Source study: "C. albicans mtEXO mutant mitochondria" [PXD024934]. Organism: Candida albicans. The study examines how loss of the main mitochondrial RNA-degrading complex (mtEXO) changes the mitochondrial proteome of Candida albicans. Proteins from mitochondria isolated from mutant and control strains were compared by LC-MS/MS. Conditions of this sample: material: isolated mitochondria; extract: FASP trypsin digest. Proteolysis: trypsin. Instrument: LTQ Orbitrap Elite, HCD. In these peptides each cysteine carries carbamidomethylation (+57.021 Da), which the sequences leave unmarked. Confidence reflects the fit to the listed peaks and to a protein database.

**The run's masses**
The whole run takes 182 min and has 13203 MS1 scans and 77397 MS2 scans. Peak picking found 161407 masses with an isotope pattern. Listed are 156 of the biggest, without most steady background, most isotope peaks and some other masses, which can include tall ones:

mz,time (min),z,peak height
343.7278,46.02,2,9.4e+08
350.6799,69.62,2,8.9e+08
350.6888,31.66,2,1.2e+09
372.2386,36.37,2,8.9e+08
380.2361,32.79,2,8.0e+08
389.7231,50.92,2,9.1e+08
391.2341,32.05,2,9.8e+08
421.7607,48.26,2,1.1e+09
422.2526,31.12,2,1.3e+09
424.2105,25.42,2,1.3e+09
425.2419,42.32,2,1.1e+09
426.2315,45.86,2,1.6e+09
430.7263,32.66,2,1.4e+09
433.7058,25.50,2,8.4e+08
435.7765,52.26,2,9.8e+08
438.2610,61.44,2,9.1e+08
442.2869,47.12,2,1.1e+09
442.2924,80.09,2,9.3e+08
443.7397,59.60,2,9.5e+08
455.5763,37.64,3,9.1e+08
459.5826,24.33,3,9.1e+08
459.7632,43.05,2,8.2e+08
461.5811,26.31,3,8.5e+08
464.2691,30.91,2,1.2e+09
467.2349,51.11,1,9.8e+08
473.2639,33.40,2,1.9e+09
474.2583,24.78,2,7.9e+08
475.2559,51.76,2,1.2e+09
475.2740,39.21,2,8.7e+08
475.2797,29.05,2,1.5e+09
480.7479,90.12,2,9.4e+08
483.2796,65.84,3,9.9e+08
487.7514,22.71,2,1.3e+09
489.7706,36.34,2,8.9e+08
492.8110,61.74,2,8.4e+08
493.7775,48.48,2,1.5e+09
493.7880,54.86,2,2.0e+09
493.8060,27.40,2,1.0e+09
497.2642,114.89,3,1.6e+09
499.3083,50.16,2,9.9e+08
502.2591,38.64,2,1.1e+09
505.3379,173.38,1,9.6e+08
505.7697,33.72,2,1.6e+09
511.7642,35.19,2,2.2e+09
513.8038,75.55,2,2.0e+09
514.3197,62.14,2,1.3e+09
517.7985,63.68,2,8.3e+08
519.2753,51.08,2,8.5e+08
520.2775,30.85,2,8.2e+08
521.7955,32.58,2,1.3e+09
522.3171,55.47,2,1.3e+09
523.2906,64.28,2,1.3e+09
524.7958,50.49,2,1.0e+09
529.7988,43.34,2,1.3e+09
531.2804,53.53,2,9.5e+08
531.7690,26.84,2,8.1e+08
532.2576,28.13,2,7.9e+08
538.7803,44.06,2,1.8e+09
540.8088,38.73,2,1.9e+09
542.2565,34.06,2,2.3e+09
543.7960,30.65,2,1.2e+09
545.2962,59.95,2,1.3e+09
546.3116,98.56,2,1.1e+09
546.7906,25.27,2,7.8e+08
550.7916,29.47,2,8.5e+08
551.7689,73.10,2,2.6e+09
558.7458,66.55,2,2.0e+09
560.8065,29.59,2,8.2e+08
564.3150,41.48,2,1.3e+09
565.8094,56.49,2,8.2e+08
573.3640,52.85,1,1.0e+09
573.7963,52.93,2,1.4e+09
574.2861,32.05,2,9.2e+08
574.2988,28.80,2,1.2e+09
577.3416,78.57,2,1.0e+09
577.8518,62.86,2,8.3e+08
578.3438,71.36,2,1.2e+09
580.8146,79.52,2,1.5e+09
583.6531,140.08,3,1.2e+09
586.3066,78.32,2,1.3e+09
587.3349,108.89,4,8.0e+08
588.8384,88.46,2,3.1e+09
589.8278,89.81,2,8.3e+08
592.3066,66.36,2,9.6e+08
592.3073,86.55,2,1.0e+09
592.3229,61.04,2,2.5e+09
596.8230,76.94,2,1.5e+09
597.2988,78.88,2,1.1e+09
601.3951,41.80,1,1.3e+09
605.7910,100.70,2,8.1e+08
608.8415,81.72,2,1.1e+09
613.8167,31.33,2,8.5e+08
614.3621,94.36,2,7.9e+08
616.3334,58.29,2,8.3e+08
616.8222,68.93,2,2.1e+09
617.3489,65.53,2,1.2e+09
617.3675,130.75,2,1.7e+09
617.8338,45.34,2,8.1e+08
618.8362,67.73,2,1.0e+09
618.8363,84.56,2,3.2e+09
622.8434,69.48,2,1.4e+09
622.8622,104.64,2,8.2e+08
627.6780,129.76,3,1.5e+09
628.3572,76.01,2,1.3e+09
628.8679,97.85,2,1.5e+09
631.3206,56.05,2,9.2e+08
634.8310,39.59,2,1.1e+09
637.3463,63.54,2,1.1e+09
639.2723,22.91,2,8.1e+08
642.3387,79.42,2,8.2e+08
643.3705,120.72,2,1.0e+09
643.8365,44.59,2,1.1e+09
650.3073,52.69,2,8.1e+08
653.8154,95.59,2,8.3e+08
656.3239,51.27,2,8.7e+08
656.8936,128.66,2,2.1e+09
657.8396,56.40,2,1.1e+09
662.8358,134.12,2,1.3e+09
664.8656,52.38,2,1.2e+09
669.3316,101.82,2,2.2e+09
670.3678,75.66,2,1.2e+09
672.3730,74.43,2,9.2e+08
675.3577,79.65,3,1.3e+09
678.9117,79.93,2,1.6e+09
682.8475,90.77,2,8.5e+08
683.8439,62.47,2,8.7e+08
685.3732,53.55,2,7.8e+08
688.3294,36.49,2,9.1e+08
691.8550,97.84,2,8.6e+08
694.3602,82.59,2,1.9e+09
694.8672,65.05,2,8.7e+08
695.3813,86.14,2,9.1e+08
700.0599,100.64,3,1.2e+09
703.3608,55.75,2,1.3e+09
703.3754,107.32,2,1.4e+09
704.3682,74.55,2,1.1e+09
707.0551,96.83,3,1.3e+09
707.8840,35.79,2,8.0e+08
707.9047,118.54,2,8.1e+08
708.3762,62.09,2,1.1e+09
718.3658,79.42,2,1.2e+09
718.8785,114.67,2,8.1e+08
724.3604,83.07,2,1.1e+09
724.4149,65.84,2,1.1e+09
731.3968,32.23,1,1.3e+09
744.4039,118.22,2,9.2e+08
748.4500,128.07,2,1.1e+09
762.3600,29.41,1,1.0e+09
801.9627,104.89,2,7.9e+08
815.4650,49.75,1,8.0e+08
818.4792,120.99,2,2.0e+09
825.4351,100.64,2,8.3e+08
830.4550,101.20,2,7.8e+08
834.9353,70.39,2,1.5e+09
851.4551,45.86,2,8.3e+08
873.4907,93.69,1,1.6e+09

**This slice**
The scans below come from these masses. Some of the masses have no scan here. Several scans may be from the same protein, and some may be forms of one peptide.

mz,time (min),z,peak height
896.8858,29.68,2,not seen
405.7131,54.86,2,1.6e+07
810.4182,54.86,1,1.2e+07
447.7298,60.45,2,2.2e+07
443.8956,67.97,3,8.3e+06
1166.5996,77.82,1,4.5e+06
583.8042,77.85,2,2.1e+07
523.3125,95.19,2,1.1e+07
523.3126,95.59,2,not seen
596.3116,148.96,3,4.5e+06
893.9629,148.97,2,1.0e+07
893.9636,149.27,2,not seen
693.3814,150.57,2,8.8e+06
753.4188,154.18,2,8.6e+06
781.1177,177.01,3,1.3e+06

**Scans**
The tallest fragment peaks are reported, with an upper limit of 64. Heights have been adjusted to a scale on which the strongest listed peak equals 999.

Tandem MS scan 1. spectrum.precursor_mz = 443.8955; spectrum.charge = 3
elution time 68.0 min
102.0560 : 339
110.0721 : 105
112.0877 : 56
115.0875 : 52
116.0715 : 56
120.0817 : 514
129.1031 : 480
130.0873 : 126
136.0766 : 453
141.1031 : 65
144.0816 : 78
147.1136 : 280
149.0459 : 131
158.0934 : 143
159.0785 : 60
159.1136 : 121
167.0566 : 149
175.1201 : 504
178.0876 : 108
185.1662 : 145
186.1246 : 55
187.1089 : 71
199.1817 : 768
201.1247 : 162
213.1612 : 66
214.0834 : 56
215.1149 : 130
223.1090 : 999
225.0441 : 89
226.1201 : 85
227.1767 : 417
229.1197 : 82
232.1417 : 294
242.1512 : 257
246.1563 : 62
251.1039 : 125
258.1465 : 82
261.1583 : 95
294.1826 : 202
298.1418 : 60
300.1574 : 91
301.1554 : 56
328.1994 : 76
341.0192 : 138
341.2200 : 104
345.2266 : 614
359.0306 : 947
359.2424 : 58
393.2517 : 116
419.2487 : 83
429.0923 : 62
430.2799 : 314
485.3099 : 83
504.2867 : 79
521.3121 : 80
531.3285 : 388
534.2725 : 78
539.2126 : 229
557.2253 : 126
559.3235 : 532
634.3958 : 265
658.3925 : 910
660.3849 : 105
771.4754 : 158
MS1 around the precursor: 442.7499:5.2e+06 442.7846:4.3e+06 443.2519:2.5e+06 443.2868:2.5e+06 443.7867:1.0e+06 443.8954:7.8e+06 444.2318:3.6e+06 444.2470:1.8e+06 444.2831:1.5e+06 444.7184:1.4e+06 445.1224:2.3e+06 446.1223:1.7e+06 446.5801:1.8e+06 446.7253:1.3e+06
Candidate sequences: none found
A peptide near this m/z would explain some peaks: LLVEAIAR, charge 2, m/z 442.78; its peaks: 175.12 = y1 | 227.18 = b2 | 246.16 = y2 | 359.24 = y3 | 430.28 = y4 | 559.32 = y5 | 658.39 = y6 | 771.48 = y7

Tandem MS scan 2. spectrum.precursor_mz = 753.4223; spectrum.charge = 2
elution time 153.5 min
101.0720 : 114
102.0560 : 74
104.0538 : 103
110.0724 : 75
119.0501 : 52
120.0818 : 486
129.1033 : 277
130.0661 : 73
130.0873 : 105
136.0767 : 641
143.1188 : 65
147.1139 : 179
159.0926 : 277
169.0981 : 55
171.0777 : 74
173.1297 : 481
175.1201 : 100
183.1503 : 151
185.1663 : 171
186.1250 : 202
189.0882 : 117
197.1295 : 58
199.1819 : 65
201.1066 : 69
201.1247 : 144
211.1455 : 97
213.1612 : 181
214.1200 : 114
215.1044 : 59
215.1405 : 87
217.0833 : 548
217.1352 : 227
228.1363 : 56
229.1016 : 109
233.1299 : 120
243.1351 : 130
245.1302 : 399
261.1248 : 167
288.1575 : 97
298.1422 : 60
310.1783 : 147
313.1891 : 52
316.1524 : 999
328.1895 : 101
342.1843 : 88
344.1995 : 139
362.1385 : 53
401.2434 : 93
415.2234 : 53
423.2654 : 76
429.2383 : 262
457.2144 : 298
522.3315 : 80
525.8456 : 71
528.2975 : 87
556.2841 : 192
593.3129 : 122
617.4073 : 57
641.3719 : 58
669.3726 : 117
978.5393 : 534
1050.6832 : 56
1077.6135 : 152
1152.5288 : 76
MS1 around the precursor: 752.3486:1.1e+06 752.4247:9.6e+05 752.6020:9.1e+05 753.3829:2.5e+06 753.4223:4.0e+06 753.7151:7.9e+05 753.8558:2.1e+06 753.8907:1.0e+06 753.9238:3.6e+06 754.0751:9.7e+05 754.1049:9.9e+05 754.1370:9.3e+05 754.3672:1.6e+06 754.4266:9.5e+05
Candidate sequences:
1. TDVIVPMLDVLYK (almost certain, 99%)
Source protein: Selenoprotein O (CAALFM_C110730WA, A0A1D8PF26)
Fragment ions: 147.11 = y1 | 310.18 = y2 | 423.27 = y3 | 522.33 = y4 | 978.54 = y8 | 1077.61 = y9 | 217.08 = b2 | 316.15 = b3 | 429.24 = b4 | 129.10 = y1-H2O | 130.09 = y1-NH3 | 298.14 = b3-H2O | 189.09 = a2 | 288.16 = a3 | 401.24 = a4 | 328.19 = DVI internal | 342.18 = PML internal | 457.21 = PMLD internal | 556.28 = PMLDV internal | 669.37 = PMLDVL internal | 104.05 = imm(M) | 136.08 = imm(Y)

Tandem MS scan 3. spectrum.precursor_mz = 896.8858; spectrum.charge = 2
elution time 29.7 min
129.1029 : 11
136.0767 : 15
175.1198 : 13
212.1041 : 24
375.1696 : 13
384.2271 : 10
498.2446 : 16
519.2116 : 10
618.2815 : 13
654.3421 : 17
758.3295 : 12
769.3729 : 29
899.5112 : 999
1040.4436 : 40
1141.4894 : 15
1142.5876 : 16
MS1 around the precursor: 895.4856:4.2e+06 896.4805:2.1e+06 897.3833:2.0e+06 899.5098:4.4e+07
Candidate sequences:
1. YNPNYTPNSEDHEGR (highly likely, 90%)
Source protein: Selenoprotein O (CAALFM_C110730WA, A0A1D8PF26)
Fragment ions: 175.12 = y1 | 498.24 = y4 | 1040.44 = y9 | 1141.49 = y10 | 758.33 = y13++ | 375.17 = b3 | 136.08 = imm(Y)

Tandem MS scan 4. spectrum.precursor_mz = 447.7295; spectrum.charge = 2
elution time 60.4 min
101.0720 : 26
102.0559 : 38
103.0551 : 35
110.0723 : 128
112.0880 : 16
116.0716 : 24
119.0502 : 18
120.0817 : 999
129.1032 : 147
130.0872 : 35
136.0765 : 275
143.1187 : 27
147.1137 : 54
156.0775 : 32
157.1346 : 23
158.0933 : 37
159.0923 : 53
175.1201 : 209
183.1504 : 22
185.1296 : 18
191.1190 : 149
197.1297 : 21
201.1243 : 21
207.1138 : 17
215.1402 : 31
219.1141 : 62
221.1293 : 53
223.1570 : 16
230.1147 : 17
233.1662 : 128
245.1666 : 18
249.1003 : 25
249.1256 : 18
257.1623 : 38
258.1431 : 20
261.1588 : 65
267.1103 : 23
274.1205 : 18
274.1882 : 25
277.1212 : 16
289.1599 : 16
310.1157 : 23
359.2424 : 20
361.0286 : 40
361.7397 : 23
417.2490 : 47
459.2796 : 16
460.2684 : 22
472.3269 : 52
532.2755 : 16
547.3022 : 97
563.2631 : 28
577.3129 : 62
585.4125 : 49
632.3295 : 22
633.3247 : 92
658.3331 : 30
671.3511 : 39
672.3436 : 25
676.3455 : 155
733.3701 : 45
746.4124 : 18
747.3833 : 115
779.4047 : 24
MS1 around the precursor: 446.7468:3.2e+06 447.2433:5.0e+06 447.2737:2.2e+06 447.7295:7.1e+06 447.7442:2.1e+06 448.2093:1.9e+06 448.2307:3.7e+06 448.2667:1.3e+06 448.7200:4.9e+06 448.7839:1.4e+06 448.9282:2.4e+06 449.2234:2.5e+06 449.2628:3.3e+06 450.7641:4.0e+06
Candidate sequences:
1. FAESWVR (almost certain, 99%)
Source protein: Selenoprotein O (CAALFM_C110730WA, A0A1D8PF26)
Fragment ions: 175.12 = y1 | 274.19 = y2 | 460.27 = y3 | 547.30 = y4 | 676.35 = y5 | 747.38 = y6 | 219.11 = b2 | 158.09 = y1-NH3 | 257.16 = y2-NH3 | 658.33 = y5-H2O | 191.12 = a2 | 274.12 = SW internal | 102.06 = imm(E) | 112.09 = imm(R-NH3) | 120.08 = imm(F) | 159.09 = imm(W)

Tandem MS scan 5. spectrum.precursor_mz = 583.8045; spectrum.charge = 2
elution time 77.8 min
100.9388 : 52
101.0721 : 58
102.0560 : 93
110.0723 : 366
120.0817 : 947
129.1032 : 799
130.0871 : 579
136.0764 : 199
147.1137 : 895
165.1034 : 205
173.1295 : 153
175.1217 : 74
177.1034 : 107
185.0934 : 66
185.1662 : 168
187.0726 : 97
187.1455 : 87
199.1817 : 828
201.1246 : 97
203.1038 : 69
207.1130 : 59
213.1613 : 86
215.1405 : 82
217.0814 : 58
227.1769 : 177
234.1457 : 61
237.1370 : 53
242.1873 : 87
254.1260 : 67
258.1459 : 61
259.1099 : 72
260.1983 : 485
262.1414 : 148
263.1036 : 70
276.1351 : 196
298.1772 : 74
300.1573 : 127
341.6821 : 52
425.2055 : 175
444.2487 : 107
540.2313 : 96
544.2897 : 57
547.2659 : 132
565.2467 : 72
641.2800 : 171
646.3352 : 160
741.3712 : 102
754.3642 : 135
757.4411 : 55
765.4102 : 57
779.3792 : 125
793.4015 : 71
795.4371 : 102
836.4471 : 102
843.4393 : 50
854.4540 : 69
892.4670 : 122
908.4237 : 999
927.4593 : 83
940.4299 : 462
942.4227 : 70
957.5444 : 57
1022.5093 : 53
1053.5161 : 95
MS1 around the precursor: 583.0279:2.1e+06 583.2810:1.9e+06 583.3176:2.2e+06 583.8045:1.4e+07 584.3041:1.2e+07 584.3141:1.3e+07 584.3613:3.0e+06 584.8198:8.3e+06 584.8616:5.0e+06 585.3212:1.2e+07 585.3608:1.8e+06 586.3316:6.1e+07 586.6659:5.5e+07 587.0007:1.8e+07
Candidate sequences:
1. LLGELTDYDK (almost certain, 99%)
Source protein: Selenoprotein O (CAALFM_C110730WA, A0A1D8PF26)
Fragment ions: 147.11 = y1 | 262.14 = y2 | 425.21 = y3 | 540.23 = y4 | 641.28 = y5 | 754.36 = y6 | 940.43 = y8 | 1053.52 = y9 | 227.18 = b2 | 129.10 = y1-H2O | 130.09 = y1-NH3 | 199.18 = a2 | 300.16 = LGE internal | 102.06 = imm(E) | 136.08 = imm(Y)

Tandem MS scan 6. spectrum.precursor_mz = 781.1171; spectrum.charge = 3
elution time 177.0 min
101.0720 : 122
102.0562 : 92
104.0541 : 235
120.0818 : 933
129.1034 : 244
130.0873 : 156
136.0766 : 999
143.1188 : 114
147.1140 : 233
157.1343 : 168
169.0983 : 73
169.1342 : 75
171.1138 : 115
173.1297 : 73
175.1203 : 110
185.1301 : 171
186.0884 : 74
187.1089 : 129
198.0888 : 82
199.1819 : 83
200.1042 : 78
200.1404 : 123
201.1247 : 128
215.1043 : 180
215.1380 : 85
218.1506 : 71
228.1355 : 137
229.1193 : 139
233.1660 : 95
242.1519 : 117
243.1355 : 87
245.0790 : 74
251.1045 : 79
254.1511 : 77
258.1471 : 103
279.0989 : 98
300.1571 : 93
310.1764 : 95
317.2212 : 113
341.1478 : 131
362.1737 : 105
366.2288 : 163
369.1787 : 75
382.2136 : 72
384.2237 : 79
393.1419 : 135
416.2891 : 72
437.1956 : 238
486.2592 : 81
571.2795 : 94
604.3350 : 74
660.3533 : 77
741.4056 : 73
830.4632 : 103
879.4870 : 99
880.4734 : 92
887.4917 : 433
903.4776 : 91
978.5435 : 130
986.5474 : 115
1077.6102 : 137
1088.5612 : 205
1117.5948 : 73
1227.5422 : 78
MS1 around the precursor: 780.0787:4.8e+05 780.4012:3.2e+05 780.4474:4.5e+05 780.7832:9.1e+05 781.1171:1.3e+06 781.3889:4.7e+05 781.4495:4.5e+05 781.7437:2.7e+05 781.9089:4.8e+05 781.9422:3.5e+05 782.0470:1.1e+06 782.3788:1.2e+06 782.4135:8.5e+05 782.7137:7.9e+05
Candidate sequences: unidentified
A peptide near this m/z would explain some peaks: YDNLPENAFYMVGGIEDVVAK, charge 3, m/z 782.05; its peaks: 147.11 = y1 | 218.15 = y2 | 279.10 = b2 | 317.22 = y3 | 393.14 = b3 | 416.29 = y4 | 660.35 = y6 | 830.46 = y8 | 986.55 = y10 | 1117.59 = y11

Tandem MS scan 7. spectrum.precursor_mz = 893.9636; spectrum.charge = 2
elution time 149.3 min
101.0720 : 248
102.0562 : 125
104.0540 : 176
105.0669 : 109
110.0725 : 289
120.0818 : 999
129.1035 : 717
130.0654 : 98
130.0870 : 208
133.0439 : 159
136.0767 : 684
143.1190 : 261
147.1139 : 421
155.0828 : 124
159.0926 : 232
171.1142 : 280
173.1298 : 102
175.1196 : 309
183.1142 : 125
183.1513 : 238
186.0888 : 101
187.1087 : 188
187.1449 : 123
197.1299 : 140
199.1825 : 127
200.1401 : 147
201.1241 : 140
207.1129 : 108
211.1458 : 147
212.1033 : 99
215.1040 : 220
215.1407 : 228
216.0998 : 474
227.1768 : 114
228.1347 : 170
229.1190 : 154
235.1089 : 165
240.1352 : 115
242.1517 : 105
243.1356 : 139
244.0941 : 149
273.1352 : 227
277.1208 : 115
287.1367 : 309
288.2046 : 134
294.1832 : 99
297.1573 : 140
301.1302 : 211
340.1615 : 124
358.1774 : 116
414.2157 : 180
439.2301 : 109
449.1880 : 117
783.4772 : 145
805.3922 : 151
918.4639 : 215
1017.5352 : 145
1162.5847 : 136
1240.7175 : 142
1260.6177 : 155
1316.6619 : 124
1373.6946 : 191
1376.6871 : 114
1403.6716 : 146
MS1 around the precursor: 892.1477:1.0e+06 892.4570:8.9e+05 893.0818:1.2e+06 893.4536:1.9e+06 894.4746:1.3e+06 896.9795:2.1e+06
Candidate sequences:
1. NWILDQVIQQAESSR (almost certain, 99%)
Source protein: Selenoprotein O (CAALFM_C110730WA, A0A1D8PF26)
Fragment ions: 175.12 = y1 | 805.39 = y7 | 918.46 = y8 | 1017.54 = y9 | 1260.62 = y11 | 1373.69 = y12 | 301.13 = b2 | 414.22 = b3 | 273.14 = a2 | 101.07 = imm(Q) | 102.06 = imm(E) | 159.09 = imm(W)

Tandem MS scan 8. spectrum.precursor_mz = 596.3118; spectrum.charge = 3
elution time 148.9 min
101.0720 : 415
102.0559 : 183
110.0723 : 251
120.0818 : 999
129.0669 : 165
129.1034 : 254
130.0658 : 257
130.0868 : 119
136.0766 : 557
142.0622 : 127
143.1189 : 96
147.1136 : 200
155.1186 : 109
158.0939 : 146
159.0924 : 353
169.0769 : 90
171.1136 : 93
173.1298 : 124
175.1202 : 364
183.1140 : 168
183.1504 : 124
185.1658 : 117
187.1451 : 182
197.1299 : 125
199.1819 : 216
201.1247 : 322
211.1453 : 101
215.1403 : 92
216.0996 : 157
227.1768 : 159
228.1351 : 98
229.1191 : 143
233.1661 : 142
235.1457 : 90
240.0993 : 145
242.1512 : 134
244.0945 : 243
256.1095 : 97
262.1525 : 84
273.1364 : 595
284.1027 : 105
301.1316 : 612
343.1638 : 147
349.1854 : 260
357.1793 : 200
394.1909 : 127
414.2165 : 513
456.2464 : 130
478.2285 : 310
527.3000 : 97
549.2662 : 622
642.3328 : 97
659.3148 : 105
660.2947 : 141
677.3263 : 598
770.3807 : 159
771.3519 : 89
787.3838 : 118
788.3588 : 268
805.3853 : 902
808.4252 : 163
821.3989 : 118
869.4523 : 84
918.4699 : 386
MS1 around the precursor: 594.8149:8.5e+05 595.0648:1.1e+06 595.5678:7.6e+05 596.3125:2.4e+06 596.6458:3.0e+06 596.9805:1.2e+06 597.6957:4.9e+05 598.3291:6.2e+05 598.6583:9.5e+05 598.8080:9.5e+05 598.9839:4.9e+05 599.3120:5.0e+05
The same neutral mass as scan 7, in a different charge state and at about the same time. Shared peaks include scan 7's b2, b3, y1, y7 and y8.
Candidate sequences:
1. NWILDQVIQQAESSR (almost certain, 99%)
Source protein: Selenoprotein O (CAALFM_C110730WA, A0A1D8PF26)
Fragment ions: 175.12 = y1 | 262.15 = y2 | 349.19 = y3 | 478.23 = y4 | 549.27 = y5 | 677.33 = y6 | 805.39 = y7 | 918.47 = y8 | 301.13 = b2 | 414.22 = b3 | 527.30 = b4 | 642.33 = b5 | 770.38 = b6 | 869.45 = b7 | 158.09 = y1-NH3 | 659.31 = y6-H2O | 660.29 = y6-NH3 | 788.36 = y7-NH3 | 394.19 = y7-H2O++ | 284.10 = b2-NH3 | 273.14 = a2 | 199.18 = IL-CO internal | 201.12 = LD-CO internal | 216.10 = DQ-CO internal | 227.18 = IL internal | 228.14 = QV internal | 229.12 = LD internal | 242.15 = IQ internal | 244.09 = DQ internal | 343.16 = DQV internal | 357.18 = LDQ internal | 456.25 = LDQV internal | 101.07 = imm(Q) | 102.06 = imm(E) | 159.09 = imm(W)

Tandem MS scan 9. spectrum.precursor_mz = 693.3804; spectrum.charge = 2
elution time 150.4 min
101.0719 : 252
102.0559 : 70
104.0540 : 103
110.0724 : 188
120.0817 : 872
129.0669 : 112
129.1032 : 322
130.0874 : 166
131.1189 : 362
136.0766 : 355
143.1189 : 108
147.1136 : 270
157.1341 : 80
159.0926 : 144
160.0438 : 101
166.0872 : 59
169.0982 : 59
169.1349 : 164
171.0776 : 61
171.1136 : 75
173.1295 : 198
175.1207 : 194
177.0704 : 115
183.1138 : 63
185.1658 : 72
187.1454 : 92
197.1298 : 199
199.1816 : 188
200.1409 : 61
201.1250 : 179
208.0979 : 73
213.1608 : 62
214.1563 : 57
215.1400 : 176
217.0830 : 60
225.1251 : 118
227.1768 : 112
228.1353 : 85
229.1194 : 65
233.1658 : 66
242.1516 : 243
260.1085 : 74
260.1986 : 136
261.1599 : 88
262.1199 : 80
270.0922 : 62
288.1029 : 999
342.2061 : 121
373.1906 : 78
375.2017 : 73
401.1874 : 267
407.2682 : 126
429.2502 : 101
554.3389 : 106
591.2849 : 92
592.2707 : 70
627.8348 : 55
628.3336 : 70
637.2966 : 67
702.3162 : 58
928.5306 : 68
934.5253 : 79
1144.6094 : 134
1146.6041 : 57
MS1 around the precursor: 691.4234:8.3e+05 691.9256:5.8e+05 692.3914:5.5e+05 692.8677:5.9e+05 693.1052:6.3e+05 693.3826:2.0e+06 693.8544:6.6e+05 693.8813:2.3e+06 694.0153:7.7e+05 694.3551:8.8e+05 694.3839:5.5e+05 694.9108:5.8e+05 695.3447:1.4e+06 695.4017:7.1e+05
Candidate sequences:
1. IQTDFNLFFLK (almost certain, 99%)
Source protein: Selenoprotein O (CAALFM_C110730WA, A0A1D8PF26)
Fragment ions: 147.11 = y1 | 260.20 = y2 | 407.27 = y3 | 554.34 = y4 | 928.53 = y7 | 1144.61 = y9 | 242.15 = b2 | 129.10 = y1-H2O | 130.09 = y1-NH3 | 627.83 = y10-H2O++ | 225.13 = b2-NH3 | 702.32 = b6-NH3 | 214.16 = a2 | 101.07 = imm(Q) | 120.08 = imm(F) | 628.33 = y10-H2O++ M+1

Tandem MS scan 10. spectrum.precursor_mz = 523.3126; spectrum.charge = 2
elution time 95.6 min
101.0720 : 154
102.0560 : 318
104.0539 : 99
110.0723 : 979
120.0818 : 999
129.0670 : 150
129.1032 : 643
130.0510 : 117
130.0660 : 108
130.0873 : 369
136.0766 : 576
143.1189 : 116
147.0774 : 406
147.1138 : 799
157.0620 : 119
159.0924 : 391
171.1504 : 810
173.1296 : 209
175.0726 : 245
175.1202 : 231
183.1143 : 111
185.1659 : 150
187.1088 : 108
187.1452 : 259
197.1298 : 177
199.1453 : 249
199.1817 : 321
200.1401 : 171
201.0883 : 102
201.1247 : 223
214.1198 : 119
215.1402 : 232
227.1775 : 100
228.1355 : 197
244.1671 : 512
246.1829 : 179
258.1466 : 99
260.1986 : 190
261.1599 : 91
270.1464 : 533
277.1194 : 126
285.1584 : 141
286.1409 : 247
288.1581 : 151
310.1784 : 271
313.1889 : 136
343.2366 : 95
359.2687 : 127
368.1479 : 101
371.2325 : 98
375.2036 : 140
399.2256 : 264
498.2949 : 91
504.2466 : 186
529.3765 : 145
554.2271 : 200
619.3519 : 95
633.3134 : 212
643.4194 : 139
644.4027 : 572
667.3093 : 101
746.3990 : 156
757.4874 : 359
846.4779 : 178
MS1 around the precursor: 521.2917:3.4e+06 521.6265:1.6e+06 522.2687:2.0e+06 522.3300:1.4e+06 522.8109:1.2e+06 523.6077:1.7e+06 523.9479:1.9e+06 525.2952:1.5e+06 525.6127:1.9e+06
Candidate sequences:
1. VVNLFEVPK with an M+1 precursor (almost certain, 99%)
Source protein: Selenoprotein O (CAALFM_C110730WA, A0A1D8PF26)
Fragment ions: 147.11 = y1 | 244.17 = y2 | 343.24 = y3 | 619.35 = y5 | 310.18 = y5++ | 846.48 = y7 | 199.15 = b2 | 313.19 = b3 | 129.10 = y1-H2O | 130.09 = y1-NH3 | 171.15 = a2 | 375.20 = NLF internal | 504.25 = NLFE internal | 102.06 = imm(E) | 120.08 = imm(F)

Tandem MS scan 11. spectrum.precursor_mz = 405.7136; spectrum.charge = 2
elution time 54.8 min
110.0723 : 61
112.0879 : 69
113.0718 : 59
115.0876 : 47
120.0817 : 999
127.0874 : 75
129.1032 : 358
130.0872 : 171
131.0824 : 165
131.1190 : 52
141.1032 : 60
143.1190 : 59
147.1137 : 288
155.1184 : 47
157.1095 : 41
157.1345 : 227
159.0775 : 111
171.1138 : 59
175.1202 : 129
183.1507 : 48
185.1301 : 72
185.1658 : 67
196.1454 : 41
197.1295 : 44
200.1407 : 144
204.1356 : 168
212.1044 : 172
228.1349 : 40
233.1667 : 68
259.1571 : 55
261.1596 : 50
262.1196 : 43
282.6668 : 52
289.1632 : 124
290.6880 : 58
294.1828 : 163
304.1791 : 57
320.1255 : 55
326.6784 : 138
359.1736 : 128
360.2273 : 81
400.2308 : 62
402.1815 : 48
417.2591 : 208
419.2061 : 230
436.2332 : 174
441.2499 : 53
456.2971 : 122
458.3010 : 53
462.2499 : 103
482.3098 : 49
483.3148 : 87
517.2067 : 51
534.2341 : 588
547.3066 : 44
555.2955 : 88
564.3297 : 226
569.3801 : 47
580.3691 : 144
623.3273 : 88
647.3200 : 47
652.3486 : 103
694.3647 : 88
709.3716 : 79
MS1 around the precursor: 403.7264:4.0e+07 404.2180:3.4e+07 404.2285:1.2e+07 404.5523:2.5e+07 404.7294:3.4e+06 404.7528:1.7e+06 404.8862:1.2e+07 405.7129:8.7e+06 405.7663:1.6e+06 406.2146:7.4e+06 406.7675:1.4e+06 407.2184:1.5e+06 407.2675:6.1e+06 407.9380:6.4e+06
Candidate sequences:
1. TGPNFFK (almost certain, 99%)
Source protein: Selenoprotein O (CAALFM_C110730WA, A0A1D8PF26)
Fragment ions: 147.11 = y1 | 294.18 = y2 | 441.25 = y3 | 555.30 = y4 | 652.35 = y5 | 326.68 = y5++ | 709.37 = y6 | 159.08 = b2 | 129.10 = y1-H2O | 130.09 = y1-NH3 | 131.08 = a2 | 228.13 = a3 | 359.17 = PNF internal | 120.08 = imm(F)

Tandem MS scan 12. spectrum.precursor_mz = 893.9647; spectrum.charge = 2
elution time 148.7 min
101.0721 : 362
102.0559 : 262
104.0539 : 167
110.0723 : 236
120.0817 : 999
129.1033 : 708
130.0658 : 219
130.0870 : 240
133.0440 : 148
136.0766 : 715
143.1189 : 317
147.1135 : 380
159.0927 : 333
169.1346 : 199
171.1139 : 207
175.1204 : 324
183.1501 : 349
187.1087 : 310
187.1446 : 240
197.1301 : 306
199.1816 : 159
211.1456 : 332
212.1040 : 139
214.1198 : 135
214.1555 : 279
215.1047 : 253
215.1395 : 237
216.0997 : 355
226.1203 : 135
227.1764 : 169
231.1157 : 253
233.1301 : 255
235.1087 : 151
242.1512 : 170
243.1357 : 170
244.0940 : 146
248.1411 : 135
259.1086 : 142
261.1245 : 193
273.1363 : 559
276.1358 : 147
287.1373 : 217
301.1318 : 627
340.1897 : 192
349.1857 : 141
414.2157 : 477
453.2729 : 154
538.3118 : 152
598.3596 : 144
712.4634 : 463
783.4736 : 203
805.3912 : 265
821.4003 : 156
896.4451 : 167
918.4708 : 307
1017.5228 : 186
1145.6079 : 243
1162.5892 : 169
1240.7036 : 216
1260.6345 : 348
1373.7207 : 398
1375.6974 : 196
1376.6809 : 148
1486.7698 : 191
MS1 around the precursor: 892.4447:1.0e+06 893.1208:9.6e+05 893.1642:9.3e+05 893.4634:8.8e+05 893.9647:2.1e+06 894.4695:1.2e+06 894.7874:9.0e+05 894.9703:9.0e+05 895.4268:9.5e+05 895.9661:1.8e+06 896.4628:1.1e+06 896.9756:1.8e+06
The same neutral mass as scan 8, at another charge and at about the same time. The peaks in common include scan 8's b2, b3, y1, y3, y7 and y8.
Candidate sequences:
1. NWILDQVIQQAESSR (almost certain, 99%)
Source protein: Selenoprotein O (CAALFM_C110730WA, A0A1D8PF26)
Fragment ions: 175.12 = y1 | 349.19 = y3 | 805.39 = y7 | 918.47 = y8 | 1017.52 = y9 | 1145.61 = y10 | 1260.63 = y11 | 1373.72 = y12 | 1486.77 = y13 | 301.13 = b2 | 414.22 = b3 | 273.14 = a2 | 101.07 = imm(Q) | 102.06 = imm(E) | 159.09 = imm(W)

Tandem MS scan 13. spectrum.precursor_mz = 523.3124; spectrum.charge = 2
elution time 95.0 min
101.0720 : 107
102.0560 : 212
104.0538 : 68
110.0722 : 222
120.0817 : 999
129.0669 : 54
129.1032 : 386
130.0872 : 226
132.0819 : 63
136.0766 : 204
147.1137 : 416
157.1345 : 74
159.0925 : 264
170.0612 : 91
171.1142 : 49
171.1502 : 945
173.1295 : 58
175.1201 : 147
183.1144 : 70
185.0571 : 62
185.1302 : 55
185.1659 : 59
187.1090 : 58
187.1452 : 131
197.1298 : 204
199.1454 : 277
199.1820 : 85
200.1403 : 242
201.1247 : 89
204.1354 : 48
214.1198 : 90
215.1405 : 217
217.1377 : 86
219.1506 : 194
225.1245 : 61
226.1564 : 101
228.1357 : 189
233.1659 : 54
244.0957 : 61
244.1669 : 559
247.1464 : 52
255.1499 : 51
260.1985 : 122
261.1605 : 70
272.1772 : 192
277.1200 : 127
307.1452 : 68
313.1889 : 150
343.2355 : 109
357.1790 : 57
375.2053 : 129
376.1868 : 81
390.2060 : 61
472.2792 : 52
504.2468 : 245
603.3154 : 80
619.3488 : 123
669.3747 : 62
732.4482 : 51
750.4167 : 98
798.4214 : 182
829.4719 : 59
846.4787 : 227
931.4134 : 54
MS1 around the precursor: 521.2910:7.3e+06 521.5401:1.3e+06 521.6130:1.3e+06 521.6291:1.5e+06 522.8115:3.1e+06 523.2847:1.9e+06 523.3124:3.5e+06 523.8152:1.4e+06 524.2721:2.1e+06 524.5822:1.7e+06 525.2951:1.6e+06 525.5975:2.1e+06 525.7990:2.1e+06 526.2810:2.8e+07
Candidate sequences:
1. VVNLFEVPK with an M+1 precursor (almost certain, 99%)
Source protein: Selenoprotein O (CAALFM_C110730WA, A0A1D8PF26)
Fragment ions: 147.11 = y1 | 244.17 = y2 | 343.24 = y3 | 472.28 = y4 | 619.35 = y5 | 846.48 = y7 | 199.15 = b2 | 313.19 = b3 | 129.10 = y1-H2O | 130.09 = y1-NH3 | 226.16 = y2-H2O | 171.15 = a2 | 197.13 = VP internal | 200.14 = NL-CO internal | 214.12 = VN internal | 228.14 = NL internal | 233.17 = LF-CO internal | 261.16 = LF internal | 277.12 = FE internal | 375.21 = NLF internal | 376.19 = FEV internal | 390.21 = LFE internal | 504.25 = NLFE internal | 102.06 = imm(E) | 120.08 = imm(F)

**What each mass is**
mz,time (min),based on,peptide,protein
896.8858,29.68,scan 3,YNPNYTPNSEDHEGR,Selenoprotein O (A0A1D8PF26)
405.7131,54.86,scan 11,TGPNFFK,Selenoprotein O (A0A1D8PF26)
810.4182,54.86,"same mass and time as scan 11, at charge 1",TGPNFFK,Selenoprotein O (A0A1D8PF26)
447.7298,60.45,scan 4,FAESWVR,Selenoprotein O (A0A1D8PF26)
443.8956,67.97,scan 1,unlabelled,-
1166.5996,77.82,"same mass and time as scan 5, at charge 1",LLGELTDYDK,Selenoprotein O (A0A1D8PF26)
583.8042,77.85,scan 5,LLGELTDYDK,Selenoprotein O (A0A1D8PF26)
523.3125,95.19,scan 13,VVNLFEVPK with an M+1 precursor,Selenoprotein O (A0A1D8PF26)
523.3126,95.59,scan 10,VVNLFEVPK with an M+1 precursor,Selenoprotein O (A0A1D8PF26)
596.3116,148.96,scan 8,NWILDQVIQQAESSR,Selenoprotein O (A0A1D8PF26)
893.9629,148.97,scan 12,NWILDQVIQQAESSR,Selenoprotein O (A0A1D8PF26)
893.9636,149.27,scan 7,NWILDQVIQQAESSR,Selenoprotein O (A0A1D8PF26)
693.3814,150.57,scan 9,IQTDFNLFFLK,Selenoprotein O (A0A1D8PF26)
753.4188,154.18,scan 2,TDVIVPMLDVLYK,Selenoprotein O (A0A1D8PF26)
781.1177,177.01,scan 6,unlabelled,-

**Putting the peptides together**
- Scans 2, 3, 4, 5, 7, 8, 9, 10, 11, 12 and 13: 8 peptides of Selenoprotein O (CAALFM_C110730WA, A0A1D8PF26). These scans cover residues 142-150, 231-237, 281-287, 292-301, 350-364, 461-484 and 557-571 of its 624 residues.